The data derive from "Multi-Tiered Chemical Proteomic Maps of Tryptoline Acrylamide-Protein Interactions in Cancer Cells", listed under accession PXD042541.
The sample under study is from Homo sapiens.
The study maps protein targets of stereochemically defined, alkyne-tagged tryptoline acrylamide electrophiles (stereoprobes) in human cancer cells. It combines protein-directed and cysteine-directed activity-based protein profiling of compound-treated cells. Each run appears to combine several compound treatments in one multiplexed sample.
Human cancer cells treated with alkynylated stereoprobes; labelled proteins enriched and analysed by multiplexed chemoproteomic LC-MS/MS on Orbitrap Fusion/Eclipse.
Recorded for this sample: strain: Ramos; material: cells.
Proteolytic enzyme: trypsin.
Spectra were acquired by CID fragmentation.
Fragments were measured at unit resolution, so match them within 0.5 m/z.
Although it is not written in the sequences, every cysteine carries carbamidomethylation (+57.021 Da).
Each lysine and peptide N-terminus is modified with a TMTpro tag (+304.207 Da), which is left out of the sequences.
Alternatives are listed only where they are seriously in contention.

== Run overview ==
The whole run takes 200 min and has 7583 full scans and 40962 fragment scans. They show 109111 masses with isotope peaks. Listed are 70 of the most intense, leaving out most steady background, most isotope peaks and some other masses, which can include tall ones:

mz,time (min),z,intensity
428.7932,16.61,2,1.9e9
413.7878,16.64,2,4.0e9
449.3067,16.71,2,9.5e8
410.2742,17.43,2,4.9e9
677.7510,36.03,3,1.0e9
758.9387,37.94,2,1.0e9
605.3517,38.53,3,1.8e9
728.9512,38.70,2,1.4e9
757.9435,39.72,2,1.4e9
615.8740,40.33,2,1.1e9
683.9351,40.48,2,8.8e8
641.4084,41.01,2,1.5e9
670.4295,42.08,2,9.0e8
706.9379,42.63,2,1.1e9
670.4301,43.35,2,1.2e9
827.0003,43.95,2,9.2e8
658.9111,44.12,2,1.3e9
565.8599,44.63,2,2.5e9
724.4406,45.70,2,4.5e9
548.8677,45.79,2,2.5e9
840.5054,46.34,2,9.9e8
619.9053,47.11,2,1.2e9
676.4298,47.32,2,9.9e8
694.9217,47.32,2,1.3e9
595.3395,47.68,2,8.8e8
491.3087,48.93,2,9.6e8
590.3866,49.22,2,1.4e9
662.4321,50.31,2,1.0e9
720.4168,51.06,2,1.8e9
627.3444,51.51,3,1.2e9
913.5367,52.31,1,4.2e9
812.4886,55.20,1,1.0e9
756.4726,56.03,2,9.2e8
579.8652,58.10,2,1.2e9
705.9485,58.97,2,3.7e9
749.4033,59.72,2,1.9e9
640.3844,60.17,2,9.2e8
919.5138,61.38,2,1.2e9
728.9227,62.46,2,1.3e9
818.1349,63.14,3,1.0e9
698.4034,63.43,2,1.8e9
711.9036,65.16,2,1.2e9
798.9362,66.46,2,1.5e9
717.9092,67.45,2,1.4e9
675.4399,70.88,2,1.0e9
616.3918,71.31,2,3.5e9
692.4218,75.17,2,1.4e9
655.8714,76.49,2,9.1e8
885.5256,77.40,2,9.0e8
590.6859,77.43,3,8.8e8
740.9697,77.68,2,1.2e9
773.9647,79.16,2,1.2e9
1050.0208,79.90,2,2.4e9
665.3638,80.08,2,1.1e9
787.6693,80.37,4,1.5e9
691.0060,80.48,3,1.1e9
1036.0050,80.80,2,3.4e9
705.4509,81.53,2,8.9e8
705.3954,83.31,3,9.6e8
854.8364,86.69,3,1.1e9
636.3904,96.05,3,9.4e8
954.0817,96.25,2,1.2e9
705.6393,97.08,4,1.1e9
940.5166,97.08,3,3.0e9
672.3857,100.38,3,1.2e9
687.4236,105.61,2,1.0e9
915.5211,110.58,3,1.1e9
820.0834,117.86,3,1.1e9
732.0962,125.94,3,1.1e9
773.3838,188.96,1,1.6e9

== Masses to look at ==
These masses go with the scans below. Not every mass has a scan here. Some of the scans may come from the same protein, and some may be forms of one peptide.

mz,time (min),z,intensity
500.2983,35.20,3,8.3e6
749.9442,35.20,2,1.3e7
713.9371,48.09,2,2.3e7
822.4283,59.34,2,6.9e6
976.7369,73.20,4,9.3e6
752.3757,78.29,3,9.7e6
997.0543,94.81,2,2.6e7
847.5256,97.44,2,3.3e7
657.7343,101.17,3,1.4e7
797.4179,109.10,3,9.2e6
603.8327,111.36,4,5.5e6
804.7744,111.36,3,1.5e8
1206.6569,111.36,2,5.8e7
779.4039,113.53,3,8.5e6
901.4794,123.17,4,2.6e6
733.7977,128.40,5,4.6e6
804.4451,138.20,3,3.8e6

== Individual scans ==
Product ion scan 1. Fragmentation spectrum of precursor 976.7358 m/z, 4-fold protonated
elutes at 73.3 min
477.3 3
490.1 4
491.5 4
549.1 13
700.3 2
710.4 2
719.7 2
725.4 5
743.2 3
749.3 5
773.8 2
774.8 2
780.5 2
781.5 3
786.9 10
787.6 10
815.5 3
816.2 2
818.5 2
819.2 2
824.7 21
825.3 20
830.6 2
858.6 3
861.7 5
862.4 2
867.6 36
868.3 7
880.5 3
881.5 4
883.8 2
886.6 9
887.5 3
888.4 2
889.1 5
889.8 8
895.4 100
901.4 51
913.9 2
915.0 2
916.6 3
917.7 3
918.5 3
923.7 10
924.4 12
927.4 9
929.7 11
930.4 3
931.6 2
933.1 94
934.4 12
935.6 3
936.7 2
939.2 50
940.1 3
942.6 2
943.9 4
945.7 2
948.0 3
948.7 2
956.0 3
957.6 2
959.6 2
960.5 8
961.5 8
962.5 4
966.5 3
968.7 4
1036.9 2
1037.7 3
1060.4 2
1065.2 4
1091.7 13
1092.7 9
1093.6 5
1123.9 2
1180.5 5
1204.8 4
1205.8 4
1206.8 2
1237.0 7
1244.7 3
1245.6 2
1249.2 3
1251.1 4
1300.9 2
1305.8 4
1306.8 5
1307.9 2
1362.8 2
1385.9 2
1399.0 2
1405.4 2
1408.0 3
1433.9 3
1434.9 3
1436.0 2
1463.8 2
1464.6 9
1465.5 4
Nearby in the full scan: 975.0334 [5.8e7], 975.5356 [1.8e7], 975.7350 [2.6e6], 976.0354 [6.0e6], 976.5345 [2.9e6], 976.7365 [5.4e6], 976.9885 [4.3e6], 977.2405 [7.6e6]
Peak assignments:
- 477.3: y4
- 881.5: y8
- 1091.7: y10
- 549.1: b4²⁺
- 786.9: b15³⁺
- 1092.7: y10 M+1
First choice: EKDDGMNFTQCHTANIQTLIPTSSETNSR, 90%
Protein: Outer kinetochore KNL1 complex subunit KNL1 (KNL1, Q8NG31)

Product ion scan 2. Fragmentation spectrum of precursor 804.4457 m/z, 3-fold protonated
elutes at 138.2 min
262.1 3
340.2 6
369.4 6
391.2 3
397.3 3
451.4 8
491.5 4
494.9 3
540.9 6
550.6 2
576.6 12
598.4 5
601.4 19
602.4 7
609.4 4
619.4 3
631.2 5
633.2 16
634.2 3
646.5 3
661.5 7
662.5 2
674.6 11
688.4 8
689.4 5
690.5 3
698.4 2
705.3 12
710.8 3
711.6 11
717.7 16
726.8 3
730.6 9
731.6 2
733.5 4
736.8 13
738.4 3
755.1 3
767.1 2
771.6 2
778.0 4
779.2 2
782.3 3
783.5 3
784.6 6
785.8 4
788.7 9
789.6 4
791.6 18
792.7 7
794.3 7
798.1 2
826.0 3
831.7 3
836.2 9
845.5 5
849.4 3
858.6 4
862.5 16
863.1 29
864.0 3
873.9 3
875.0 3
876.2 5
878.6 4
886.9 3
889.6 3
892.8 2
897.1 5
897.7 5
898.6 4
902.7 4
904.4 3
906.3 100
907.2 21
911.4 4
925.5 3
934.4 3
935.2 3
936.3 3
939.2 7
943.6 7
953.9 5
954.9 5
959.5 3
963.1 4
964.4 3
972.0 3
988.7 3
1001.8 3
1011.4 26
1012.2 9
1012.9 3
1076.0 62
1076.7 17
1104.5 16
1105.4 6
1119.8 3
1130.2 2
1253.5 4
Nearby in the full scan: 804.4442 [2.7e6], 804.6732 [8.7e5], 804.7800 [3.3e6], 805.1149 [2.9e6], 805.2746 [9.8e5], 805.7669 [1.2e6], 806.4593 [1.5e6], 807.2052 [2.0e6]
Peak assignments:
- 262.1: y2
- 391.2: y3
- 601.4: y5
- 688.4: y6
- 576.6: b5²⁺
- 633.2: b6²⁺
- 705.3: b8²⁺
- 862.5: b11²⁺
- 906.3: b12²⁺
- 1011.4: b14²⁺
- 1076.0: b15²⁺
- 1104.5: b16²⁺
- 602.4: y5 M+1
- 689.4: y6 M+1
First choice: KPFVALGSGEESPLEGW, 99%
Protein: tRNA-dihydrouridine(20) synthase [NAD(P)+]-like (DUS2, Q9NX74)

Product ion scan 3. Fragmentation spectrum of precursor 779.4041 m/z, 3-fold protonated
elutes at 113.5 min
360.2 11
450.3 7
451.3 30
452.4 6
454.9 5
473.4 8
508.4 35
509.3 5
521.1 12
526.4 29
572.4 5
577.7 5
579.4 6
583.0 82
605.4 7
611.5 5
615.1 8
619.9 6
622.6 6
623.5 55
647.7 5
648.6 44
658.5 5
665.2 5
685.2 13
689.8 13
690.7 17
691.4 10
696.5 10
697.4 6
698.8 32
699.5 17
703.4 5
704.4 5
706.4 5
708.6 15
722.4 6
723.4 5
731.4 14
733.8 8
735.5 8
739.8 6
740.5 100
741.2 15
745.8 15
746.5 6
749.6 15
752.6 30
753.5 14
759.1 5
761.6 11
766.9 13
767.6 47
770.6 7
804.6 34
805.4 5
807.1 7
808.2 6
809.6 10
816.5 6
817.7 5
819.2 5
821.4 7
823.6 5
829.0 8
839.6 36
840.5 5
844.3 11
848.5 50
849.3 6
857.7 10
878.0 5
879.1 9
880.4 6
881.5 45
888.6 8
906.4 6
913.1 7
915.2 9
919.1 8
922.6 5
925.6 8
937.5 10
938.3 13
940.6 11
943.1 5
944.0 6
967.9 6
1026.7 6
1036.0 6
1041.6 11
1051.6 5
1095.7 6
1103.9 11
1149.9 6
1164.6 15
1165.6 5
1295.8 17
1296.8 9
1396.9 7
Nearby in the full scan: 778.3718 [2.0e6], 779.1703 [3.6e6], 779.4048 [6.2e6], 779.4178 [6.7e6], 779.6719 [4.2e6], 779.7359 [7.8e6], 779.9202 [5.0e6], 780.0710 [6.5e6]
Peak assignments:
- 451.3: y1
- 508.4: y2
- 623.5: y3
- 752.6: y4
- 839.6: y5
- 940.6: y6
- 1041.6: y7
- 696.5: b3
- 809.6: b4
- 937.5: b5
- 1051.6: b6
- 526.4: b6²⁺
- 1164.6: b7
- 583.0: b7²⁺
- 1295.8: b8
- 648.6: b8²⁺
- 698.8: b9²⁺
- 749.6: b10²⁺
- 857.7: b12²⁺
- 915.2: b13²⁺
- 605.4: y3-H2O
- 735.5: y4-NH3
- 922.6: y6-H2O
- 740.5: b10-H2O²⁺
- 848.5: b12-H2O²⁺
- 452.4: y1 M+1
- 509.3: y2 M+1
- 753.5: y4 M+1
- 840.5: y5 M+1
- 1165.6: b7 M+1
- 1296.8: b8 M+1
First choice: EMMLQNLMTTSEDGK, 99%
Protein: Outer kinetochore KNL1 complex subunit KNL1 (KNL1, Q8NG31)

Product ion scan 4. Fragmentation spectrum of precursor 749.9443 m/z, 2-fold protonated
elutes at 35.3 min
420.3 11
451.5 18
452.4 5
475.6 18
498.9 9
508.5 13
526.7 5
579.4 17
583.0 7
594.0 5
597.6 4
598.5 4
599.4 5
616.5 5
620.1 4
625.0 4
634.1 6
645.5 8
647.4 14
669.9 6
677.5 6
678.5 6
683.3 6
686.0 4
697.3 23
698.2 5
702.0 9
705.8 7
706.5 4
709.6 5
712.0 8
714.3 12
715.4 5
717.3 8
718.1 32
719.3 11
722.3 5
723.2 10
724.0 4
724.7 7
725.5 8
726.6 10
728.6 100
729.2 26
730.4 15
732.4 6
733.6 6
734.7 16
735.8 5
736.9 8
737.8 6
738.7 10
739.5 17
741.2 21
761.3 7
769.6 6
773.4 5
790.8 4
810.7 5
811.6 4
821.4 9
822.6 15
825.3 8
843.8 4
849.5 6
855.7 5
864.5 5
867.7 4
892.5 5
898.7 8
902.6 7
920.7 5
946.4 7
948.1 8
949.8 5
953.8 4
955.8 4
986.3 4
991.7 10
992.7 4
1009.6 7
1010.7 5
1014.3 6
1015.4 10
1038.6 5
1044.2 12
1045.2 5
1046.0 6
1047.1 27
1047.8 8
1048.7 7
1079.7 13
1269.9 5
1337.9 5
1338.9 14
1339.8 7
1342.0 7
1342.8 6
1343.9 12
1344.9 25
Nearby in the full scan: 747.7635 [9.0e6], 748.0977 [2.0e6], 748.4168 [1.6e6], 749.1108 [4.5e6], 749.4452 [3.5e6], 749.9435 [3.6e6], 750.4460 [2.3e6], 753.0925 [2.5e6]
Peak assignments:
- 451.5: y1
- 508.5: y2
- 579.4: y3
- 822.6: y6
- 1079.7: y9
- 420.3: b1
- 677.5: b4
- 734.7: b5
- 821.4: b6
- 920.7: b7
- 991.7: b8
- 902.6: b7-H2O
- 741.2: precursor-H2O²⁺
- 452.4: y1 M+1
- 735.8: b5 M+1
First choice: DSGIGSVAGK, 90%
Protein: Outer kinetochore KNL1 complex subunit KNL1 (KNL1, Q8NG31)

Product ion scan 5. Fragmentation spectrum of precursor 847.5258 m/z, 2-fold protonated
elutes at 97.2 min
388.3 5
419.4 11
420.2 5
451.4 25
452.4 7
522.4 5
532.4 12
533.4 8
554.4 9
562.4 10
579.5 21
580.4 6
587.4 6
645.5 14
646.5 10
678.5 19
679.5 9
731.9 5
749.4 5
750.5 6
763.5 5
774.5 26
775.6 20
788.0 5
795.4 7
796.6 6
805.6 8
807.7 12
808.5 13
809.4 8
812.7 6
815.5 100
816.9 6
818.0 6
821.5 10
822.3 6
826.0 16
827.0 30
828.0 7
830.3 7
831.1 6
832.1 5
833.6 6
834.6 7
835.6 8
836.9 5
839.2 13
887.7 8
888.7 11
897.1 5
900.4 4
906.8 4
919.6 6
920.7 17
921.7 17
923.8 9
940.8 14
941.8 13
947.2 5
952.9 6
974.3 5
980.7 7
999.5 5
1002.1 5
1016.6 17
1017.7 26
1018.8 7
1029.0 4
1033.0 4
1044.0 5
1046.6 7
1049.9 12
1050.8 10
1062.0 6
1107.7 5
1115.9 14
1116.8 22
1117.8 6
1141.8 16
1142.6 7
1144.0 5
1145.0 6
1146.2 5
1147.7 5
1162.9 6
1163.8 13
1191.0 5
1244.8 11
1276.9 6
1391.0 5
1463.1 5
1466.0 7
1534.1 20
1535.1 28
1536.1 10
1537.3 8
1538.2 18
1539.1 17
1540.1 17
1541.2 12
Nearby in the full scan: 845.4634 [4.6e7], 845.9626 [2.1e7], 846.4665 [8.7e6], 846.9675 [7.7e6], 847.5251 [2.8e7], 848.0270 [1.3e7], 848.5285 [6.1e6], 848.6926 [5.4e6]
Peak assignments:
- 451.4: y1
- 579.5: y2
- 678.5: y3
- 807.7: y4
- 920.7: y5
- 1162.9: y7
- 419.4: b1
- 532.4: b2
- 645.5: b3
- 774.5: b4
- 887.7: b5
- 1016.6: b6
- 1115.9: b7
- 562.4: y2-NH3
- 452.4: y1 M+1
- 580.4: y2 M+1
- 679.5: y3 M+1
First choice: NLLELEVQK, 99%
Protein: Outer kinetochore KNL1 complex subunit KNL1 (KNL1, Q8NG31)

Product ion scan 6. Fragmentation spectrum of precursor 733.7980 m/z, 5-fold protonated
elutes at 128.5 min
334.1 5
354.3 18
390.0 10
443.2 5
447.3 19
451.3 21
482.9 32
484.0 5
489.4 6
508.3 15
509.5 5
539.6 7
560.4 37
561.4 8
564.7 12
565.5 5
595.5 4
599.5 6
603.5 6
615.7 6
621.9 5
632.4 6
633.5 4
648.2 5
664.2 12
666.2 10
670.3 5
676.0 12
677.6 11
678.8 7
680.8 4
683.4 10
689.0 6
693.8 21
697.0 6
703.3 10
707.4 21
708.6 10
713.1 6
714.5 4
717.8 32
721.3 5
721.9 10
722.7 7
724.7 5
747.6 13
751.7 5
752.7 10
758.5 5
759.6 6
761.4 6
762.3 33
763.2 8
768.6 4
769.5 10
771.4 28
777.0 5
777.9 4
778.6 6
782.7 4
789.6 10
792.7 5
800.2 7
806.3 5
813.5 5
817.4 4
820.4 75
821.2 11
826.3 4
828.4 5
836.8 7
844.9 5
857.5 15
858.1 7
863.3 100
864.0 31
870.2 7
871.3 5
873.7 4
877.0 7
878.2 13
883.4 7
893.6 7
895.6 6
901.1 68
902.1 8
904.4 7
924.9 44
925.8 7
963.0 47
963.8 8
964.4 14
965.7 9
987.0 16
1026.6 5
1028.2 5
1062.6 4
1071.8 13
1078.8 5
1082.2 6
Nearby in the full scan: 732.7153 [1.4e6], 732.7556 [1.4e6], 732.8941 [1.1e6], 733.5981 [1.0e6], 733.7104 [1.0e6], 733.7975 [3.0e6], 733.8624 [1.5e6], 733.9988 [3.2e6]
Peak assignments:
- 451.3: y1
- 717.8: y10²⁺
- 666.2: y12³⁺
- 747.6: y14³⁺
- 771.4: y15³⁺
- 820.4: y16³⁺
- 863.3: y17³⁺
- 901.1: y18³⁺
- 924.9: y19³⁺
- 963.0: y20³⁺
- 489.4: b2
- 560.4: b3
- 707.4: b4
- 778.6: b5
- 964.4: b7
- 482.9: b7²⁺
- 447.3: y5²⁺ or b6²⁺
First choice: LAAFADALEFADEEKESPVEFTGHK at M+1, 99%
Protein: Polynucleotide 5'-hydroxyl-kinase NOL9 (NOL9, Q5SY16)

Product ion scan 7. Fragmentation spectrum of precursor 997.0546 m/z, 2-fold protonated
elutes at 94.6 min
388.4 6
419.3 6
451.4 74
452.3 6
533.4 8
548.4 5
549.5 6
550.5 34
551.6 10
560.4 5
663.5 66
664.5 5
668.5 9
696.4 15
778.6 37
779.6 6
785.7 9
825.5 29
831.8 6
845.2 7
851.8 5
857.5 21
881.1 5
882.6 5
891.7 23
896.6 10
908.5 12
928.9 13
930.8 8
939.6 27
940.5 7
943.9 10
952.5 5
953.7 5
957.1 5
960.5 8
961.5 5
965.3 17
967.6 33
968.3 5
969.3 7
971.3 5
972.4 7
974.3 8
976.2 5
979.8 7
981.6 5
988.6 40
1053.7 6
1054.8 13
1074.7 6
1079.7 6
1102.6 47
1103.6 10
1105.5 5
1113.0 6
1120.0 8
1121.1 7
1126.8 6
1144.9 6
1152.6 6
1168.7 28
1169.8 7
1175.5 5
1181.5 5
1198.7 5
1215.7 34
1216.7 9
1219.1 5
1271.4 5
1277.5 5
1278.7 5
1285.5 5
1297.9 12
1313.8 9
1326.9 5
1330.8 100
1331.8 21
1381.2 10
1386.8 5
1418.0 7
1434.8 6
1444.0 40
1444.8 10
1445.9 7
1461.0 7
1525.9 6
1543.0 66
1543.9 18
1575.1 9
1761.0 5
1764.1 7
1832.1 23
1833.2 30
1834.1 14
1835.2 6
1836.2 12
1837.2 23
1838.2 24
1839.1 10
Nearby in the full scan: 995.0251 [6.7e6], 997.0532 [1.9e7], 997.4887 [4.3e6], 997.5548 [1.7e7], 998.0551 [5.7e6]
Peak assignments:
- 451.4: y1
- 550.5: y2
- 663.5: y3
- 778.6: y4
- 891.7: y5
- 1054.8: y6
- 1168.7: y7
- 1297.9: y8
- 1461.0: y9
- 1575.1: y10
- 419.3: b1
- 533.4: b2
- 696.4: b3
- 825.5: b4
- 939.6: b5
- 1102.6: b6
- 1215.7: b7
- 1330.8: b8
- 1444.0: b9
- 1543.0: b10
- 1198.7: b7-NH3
- 1313.8: b8-NH3
- 1525.9: b10-NH3
- 668.5: a3
- 1074.7: a6
- 452.3: y1 M+1
- 551.6: y2 M+1
- 664.5: y3 M+1
- 779.6: y4 M+1
- 940.5: b5 M+1
- 1103.6: b6 M+1
- 1169.8: y7 M+1
- 1216.7: b7 M+1
- 1331.8: b8 M+1
- 1444.8: b9 M+1
- 1543.9: b10 M+1
First choice: NNYENYIDIVK, 99%
Protein: Polynucleotide 5'-hydroxyl-kinase NOL9 (NOL9, Q5SY16)

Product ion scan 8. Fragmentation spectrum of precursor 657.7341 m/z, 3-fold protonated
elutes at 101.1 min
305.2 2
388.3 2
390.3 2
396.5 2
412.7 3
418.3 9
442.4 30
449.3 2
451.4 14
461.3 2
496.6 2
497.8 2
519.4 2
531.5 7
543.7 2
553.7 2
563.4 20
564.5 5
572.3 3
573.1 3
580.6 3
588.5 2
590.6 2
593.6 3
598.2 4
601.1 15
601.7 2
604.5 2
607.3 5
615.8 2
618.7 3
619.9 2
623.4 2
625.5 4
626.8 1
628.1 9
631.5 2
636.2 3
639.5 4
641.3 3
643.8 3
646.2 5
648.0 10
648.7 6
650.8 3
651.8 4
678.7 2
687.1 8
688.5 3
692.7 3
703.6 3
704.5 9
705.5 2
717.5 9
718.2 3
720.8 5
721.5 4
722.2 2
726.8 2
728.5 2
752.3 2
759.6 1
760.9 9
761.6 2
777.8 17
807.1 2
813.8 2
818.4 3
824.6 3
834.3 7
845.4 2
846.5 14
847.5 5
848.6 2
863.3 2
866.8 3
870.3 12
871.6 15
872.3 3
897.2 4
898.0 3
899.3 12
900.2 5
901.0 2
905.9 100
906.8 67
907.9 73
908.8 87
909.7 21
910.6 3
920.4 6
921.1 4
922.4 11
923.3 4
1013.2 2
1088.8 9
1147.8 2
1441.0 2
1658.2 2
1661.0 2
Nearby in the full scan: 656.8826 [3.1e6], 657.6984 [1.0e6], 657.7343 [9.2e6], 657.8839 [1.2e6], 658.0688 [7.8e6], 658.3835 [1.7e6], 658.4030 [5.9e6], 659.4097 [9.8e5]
Peak assignments:
- 442.4: y4²⁺
- 563.4: y6²⁺
- 628.1: y7²⁺
- 692.7: y8²⁺
- 1441.0: y9
- 777.8: y10²⁺
- 418.3: b1
- 531.5: b2
- 588.5: b3
- 717.5: b4
- 846.5: b5
- 1088.8: b7
- 899.3: b10²⁺
- 703.6: y3-NH3
- 847.5: b5 M+1
First choice: LLGEEIEYLKR, 99%
Protein: Outer kinetochore KNL1 complex subunit KNL1 (KNL1, Q8NG31)

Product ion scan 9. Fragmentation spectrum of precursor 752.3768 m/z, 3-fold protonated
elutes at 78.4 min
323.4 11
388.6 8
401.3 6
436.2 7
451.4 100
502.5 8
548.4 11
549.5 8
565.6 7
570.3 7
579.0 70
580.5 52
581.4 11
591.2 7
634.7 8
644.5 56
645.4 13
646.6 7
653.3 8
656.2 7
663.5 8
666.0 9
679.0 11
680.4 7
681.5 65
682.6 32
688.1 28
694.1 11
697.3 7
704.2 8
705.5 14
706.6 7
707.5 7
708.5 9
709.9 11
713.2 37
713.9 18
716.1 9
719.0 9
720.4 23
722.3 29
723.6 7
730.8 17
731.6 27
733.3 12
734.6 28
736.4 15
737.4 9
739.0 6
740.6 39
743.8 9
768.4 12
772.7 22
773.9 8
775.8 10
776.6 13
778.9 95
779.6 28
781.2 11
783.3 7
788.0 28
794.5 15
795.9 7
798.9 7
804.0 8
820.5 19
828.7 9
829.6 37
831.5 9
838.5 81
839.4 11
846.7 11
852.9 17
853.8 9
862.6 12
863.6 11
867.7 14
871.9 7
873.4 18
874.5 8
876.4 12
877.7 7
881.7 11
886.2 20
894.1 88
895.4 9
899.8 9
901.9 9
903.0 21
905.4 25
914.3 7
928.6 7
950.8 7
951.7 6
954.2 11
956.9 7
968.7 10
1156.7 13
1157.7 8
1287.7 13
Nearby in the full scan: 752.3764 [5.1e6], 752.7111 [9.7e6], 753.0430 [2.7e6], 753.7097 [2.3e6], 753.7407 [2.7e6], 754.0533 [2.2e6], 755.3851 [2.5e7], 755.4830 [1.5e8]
Peak assignments:
- 451.4: y1
- 580.5: y2
- 681.5: y3
- 794.5: y4
- 881.7: y5
- 968.7: y6
- 436.2: b1
- 873.4: b4
- 1156.7: b7
- 579.0: b7²⁺
- 1287.7: b8
- 644.5: b8²⁺
- 688.1: b9²⁺
- 731.6: b10²⁺
- 788.0: b11²⁺
- 838.5: b12²⁺
- 903.0: b13²⁺
- 663.5: y3-H2O
- 776.6: y4-H2O
- 679.0: b9-H2O²⁺
- 778.9: b11-H2O²⁺
- 894.1: b13-H2O²⁺
- 581.4: y2 M+1
- 682.6: y3 M+1
- 874.5: b4 M+1
- 1157.7: b7 M+1
First choice: MYCNPDAMSSLTEK, 99%
Protein: Outer kinetochore KNL1 complex subunit KNL1 (KNL1, Q8NG31)

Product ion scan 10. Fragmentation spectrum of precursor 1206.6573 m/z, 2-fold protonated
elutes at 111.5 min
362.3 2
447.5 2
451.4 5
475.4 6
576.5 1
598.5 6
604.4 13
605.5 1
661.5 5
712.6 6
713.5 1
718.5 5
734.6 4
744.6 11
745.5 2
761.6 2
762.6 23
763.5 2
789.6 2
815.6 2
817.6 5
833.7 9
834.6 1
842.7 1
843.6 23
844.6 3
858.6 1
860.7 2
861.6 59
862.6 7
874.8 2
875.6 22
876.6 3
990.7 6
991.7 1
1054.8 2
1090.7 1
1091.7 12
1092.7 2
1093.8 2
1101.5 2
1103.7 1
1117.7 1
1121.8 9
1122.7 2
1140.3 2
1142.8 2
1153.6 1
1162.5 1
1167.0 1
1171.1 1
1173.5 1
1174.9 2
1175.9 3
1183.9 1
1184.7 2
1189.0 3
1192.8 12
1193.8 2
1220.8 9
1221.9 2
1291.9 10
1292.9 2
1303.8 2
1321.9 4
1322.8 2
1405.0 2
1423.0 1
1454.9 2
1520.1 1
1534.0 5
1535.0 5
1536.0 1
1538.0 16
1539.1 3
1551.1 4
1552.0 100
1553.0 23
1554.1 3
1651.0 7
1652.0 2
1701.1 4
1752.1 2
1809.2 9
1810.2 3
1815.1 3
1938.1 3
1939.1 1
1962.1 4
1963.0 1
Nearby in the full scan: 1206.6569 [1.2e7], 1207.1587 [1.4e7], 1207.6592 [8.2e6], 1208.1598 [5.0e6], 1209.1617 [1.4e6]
Peak assignments:
- 451.4: y1
- 598.5: y2
- 712.6: y3
- 875.6: y4
- 990.7: y5
- 1091.7: y6
- 1192.8: y7
- 1291.9: y8
- 1552.0: y10
- 1651.0: y11
- 1752.1: y12
- 1809.2: y13
- 1938.1: y14
- 362.3: b1
- 475.4: b2
- 604.4: b3
- 661.5: b4
- 762.6: b5
- 861.6: b6
- 1121.8: b8
- 1220.8: b9
- 1321.9: b10
- 1538.0: b12
- 1701.1: b13
- 1815.1: b14
- 1962.1: b15
- 1174.9: y7-H2O
- 1534.0: y10-H2O
- 1535.0: y10-NH3
- 744.6: b5-H2O
- 843.6: b6-H2O
- 1103.7: b8-H2O
- 1303.8: b10-H2O
- 447.5: a2
- 576.5: a3
- 734.6: a5
- 833.7: a6
- 1093.8: a8
- 605.5: b3 M+1
- 713.5: y3 M+1
- 763.5: b5 M+1
- 862.6: b6 M+1
- 991.7: y5 M+1
- 1092.7: y6 M+1
- 1122.7: b8 M+1
- 1193.8: y7 M+1
- 1221.9: b9 M+1
- 1292.9: y8 M+1
- 1322.8: b10 M+1
- 1536.0: y10-NH3 M+1
- 1539.1: b12 M+1
- 1553.0: y10 M+1
- 1652.0: y11 M+1
- 1810.2: y13 M+1
- 1939.1: y14 M+1
- 1963.0: b15 M+1
First choice: GIEGTVPYVTTDYNFK, 99%
Protein: Polynucleotide 5'-hydroxyl-kinase NOL9 (NOL9, Q5SY16)

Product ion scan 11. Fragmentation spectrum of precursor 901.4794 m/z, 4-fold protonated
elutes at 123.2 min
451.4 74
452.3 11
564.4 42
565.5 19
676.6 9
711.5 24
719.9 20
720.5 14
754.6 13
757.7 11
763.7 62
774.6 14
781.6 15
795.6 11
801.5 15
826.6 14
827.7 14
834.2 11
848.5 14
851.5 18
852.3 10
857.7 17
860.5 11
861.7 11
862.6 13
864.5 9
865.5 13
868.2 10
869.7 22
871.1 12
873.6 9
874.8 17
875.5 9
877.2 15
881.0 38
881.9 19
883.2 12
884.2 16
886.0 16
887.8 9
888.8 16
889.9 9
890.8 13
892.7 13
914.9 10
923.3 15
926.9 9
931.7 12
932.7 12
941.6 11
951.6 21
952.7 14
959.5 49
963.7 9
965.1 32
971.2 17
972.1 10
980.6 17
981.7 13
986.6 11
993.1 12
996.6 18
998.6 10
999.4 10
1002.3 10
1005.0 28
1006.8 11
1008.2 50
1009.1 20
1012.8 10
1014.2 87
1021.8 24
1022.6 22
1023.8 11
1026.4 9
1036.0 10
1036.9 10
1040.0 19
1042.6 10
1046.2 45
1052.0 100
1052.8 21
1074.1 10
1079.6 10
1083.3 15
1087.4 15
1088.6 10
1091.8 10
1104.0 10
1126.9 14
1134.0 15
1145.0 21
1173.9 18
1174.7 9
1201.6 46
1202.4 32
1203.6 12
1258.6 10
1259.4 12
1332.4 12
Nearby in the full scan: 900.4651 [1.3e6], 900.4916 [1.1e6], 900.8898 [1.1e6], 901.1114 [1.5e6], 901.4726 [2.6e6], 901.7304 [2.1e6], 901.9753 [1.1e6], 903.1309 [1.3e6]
Peak assignments:
- 451.4: y1
- 564.4: y2
- 711.5: y3
- 826.6: y4
- 1083.3: y13²⁺
- 980.6: b6
- 763.7: b11²⁺
- 1201.6: b16²⁺
- 1332.4: b18²⁺
- 452.3: y1 M+1
- 565.5: y2 M+1
- 981.7: b6 M+1
First choice: EVNFSVDQNTSSENKIDFNDFIK, 99%
Protein: Outer kinetochore KNL1 complex subunit KNL1 (KNL1, Q8NG31)

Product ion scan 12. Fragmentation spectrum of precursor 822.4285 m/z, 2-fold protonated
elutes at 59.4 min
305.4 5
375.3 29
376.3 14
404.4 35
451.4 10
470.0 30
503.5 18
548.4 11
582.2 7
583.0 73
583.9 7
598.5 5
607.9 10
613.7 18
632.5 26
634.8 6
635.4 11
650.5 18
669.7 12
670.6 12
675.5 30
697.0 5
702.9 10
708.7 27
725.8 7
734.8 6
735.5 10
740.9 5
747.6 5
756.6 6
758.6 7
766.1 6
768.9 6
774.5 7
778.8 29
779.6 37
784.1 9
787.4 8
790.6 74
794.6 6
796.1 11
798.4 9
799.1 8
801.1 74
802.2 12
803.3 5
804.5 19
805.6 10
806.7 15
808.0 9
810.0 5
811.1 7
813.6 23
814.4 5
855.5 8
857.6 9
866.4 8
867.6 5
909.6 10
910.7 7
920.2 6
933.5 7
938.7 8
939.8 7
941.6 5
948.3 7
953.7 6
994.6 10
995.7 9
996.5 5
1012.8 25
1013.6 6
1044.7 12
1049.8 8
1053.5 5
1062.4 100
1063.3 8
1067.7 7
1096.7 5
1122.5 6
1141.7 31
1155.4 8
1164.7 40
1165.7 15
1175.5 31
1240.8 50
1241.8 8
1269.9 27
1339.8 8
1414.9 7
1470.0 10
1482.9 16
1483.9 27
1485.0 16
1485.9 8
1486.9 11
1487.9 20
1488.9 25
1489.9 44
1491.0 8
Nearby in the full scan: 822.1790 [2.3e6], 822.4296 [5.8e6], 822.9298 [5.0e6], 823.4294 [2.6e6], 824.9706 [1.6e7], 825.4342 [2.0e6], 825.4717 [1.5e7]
Peak assignments:
- 375.3: y3
- 735.5: y7
- 866.4: y8
- 994.6: y9
- 1141.7: y10
- 1240.8: y11
- 404.4: b1
- 503.5: b2
- 650.5: b3
- 778.8: b4
- 909.6: b5
- 1067.7: b7
- 1269.9: b9
- 1470.0: b11
- 632.5: b3-H2O
- 1049.8: b7-H2O
- 813.6: precursor-H2O²⁺
- 867.6: y8 M+1
- 910.7: b5 M+1
- 1241.8: y11 M+1
First choice: VVFQMGTSDAER, 99%
Protein: tRNA-dihydrouridine(20) synthase [NAD(P)+]-like (DUS2, Q9NX74)

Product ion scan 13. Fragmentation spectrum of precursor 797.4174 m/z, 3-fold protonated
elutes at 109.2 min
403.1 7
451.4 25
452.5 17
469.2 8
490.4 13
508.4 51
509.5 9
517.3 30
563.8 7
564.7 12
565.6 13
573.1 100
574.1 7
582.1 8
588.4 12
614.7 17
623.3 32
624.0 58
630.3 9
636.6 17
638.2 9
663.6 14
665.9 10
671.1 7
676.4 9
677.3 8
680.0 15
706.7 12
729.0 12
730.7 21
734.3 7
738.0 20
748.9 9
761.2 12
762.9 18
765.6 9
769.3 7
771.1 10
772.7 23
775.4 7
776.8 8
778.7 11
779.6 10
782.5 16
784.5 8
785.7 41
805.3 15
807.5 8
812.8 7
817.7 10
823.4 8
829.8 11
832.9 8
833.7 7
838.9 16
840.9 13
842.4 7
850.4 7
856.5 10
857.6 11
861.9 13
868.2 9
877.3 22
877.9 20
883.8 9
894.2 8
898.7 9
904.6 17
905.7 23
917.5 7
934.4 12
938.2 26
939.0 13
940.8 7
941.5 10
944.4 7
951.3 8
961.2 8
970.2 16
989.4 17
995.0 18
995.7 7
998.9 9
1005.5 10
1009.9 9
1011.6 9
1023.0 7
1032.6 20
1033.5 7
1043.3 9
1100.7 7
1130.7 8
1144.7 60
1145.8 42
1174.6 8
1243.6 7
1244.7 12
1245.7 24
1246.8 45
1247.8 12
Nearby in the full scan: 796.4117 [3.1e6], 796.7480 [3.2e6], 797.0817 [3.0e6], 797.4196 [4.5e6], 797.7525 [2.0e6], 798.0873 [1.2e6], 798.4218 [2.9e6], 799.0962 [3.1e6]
Peak assignments:
- 490.4: y4
- 676.4: y5
- 934.4: y7
- 1144.7: y9
- 573.1: y9²⁺
- 1245.7: y10
- 623.3: y10²⁺
- 680.0: y11²⁺
- 588.4: b3
- 904.6: b6
- 1032.6: b7
- 1246.8: b9
- 729.0: b11²⁺
- 951.3: b14²⁺
- 917.5: y7-NH3
- 563.8: y9-H2O²⁺
- 671.1: y11-H2O²⁺
- 1033.5: b7 M+1
- 1247.8: b9 M+1
First choice: LVANDSQLTPLEEWSNNR, 99%
Protein: Outer kinetochore KNL1 complex subunit KNL1 (KNL1, Q8NG31)

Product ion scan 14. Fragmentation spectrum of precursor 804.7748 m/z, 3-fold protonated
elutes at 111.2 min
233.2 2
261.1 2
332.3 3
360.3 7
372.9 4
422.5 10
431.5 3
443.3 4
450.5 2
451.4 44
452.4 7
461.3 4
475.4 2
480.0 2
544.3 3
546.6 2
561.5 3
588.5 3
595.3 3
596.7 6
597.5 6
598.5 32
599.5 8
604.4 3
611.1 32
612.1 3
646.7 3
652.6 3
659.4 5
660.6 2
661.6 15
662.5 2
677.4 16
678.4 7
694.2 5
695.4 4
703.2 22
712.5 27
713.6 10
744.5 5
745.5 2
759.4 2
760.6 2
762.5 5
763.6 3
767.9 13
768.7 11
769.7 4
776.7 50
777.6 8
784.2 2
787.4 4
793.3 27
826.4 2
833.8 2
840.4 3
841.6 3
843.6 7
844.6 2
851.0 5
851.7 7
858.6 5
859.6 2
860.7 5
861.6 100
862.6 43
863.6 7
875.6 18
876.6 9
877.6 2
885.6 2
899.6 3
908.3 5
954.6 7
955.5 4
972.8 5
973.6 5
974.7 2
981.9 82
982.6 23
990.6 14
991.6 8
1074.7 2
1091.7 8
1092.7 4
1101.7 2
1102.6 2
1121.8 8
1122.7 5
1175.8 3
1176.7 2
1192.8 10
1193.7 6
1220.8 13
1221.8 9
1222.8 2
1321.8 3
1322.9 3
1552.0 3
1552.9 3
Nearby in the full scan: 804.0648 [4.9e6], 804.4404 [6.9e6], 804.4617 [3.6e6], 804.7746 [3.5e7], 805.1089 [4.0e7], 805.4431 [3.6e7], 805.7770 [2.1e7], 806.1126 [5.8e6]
The same neutral mass as scan 10, in a different charge state and at about the same time. The peaks in common include scan 10's y1, y2, y3, y4, y5, y6, y7 and y10.
Peak assignments:
- 451.4: y1
- 598.5: y2
- 712.5: y3
- 875.6: y4
- 990.6: y5
- 1091.7: y6
- 1192.8: y7
- 1552.0: y10
- 776.7: y10²⁺
- 475.4: b2
- 604.4: b3
- 762.5: b5
- 861.6: b6
- 1121.8: b8
- 561.5: b8²⁺
- 1220.8: b9
- 611.1: b9²⁺
- 1321.8: b10
- 981.9: b15²⁺
- 858.6: y4-NH3
- 973.6: y5-NH3
- 1074.7: y6-NH3
- 744.5: b5-H2O
- 843.6: b6-H2O
- 703.2: b11-H2O²⁺
- 661.6: b10²⁺ or b4
- 452.4: y1 M+1
- 599.5: y2 M+1
- 713.6: y3 M+1
- 745.5: b5-H2O M+1
- 844.6: b6-H2O M+1
- 859.6: y4-NH3 M+1
- 862.6: b6 M+1
- 974.7: y5-NH3 M+1
- 991.6: y5 M+1
- 1092.7: y6 M+1
- 1122.7: b8 M+1
- 1193.7: y7 M+1
- 1221.8: b9 M+1
- 1322.9: b10 M+1
- 1552.9: y10 M+1
First choice: GIEGTVPYVTTDYNFK, 99%
Protein: Polynucleotide 5'-hydroxyl-kinase NOL9 (NOL9, Q5SY16)

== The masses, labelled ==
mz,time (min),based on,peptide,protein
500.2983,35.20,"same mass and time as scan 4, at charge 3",DSGIGSVAGK,KNL1
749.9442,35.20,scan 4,DSGIGSVAGK,KNL1
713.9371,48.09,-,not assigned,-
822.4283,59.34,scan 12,VVFQMGTSDAER,DUS2
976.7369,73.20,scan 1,EKDDGMNFTQCHTANIQTLIPTSSETNSR,KNL1
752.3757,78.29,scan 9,MYCNPDAMSSLTEK,KNL1
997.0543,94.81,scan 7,NNYENYIDIVK,NOL9
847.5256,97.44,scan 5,NLLELEVQK,KNL1
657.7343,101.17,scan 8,LLGEEIEYLKR,KNL1
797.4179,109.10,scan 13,LVANDSQLTPLEEWSNNR,KNL1
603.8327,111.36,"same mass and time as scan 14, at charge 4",GIEGTVPYVTTDYNFK,NOL9
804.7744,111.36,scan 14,GIEGTVPYVTTDYNFK,NOL9
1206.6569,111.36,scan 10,GIEGTVPYVTTDYNFK,NOL9
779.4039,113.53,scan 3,EMMLQNLMTTSEDGK,KNL1
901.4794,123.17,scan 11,EVNFSVDQNTSSENKIDFNDFIK,KNL1
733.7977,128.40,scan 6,LAAFADALEFADEEKESPVEFTGHK at M+1,NOL9
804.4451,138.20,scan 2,KPFVALGSGEESPLEGW,DUS2

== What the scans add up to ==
- Scans 1, 3, 4, 5, 8, 9, 11 and 13: 8 peptides of Outer kinetochore KNL1 complex subunit KNL1 (KNL1, Q8NG31). These scans cover residues 224-246, 302-330, 488-501, 543-557, 1034-1051, 1719-1728, 2098-2106 and 2238-2248 of its 2342 residues.
- Scans 2 and 12: 2 peptides of tRNA-dihydrouridine(20) synthase [NAD(P)+]-like (DUS2, Q9NX74). These scans cover residues 84-95 and 477-493 of its 493 residues.
- Scans 6, 7, 10 and 14: 3 peptides of Polynucleotide 5'-hydroxyl-kinase NOL9 (NOL9, Q5SY16). These scans cover residues 381-391, 471-495 and 655-670 of its 702 residues.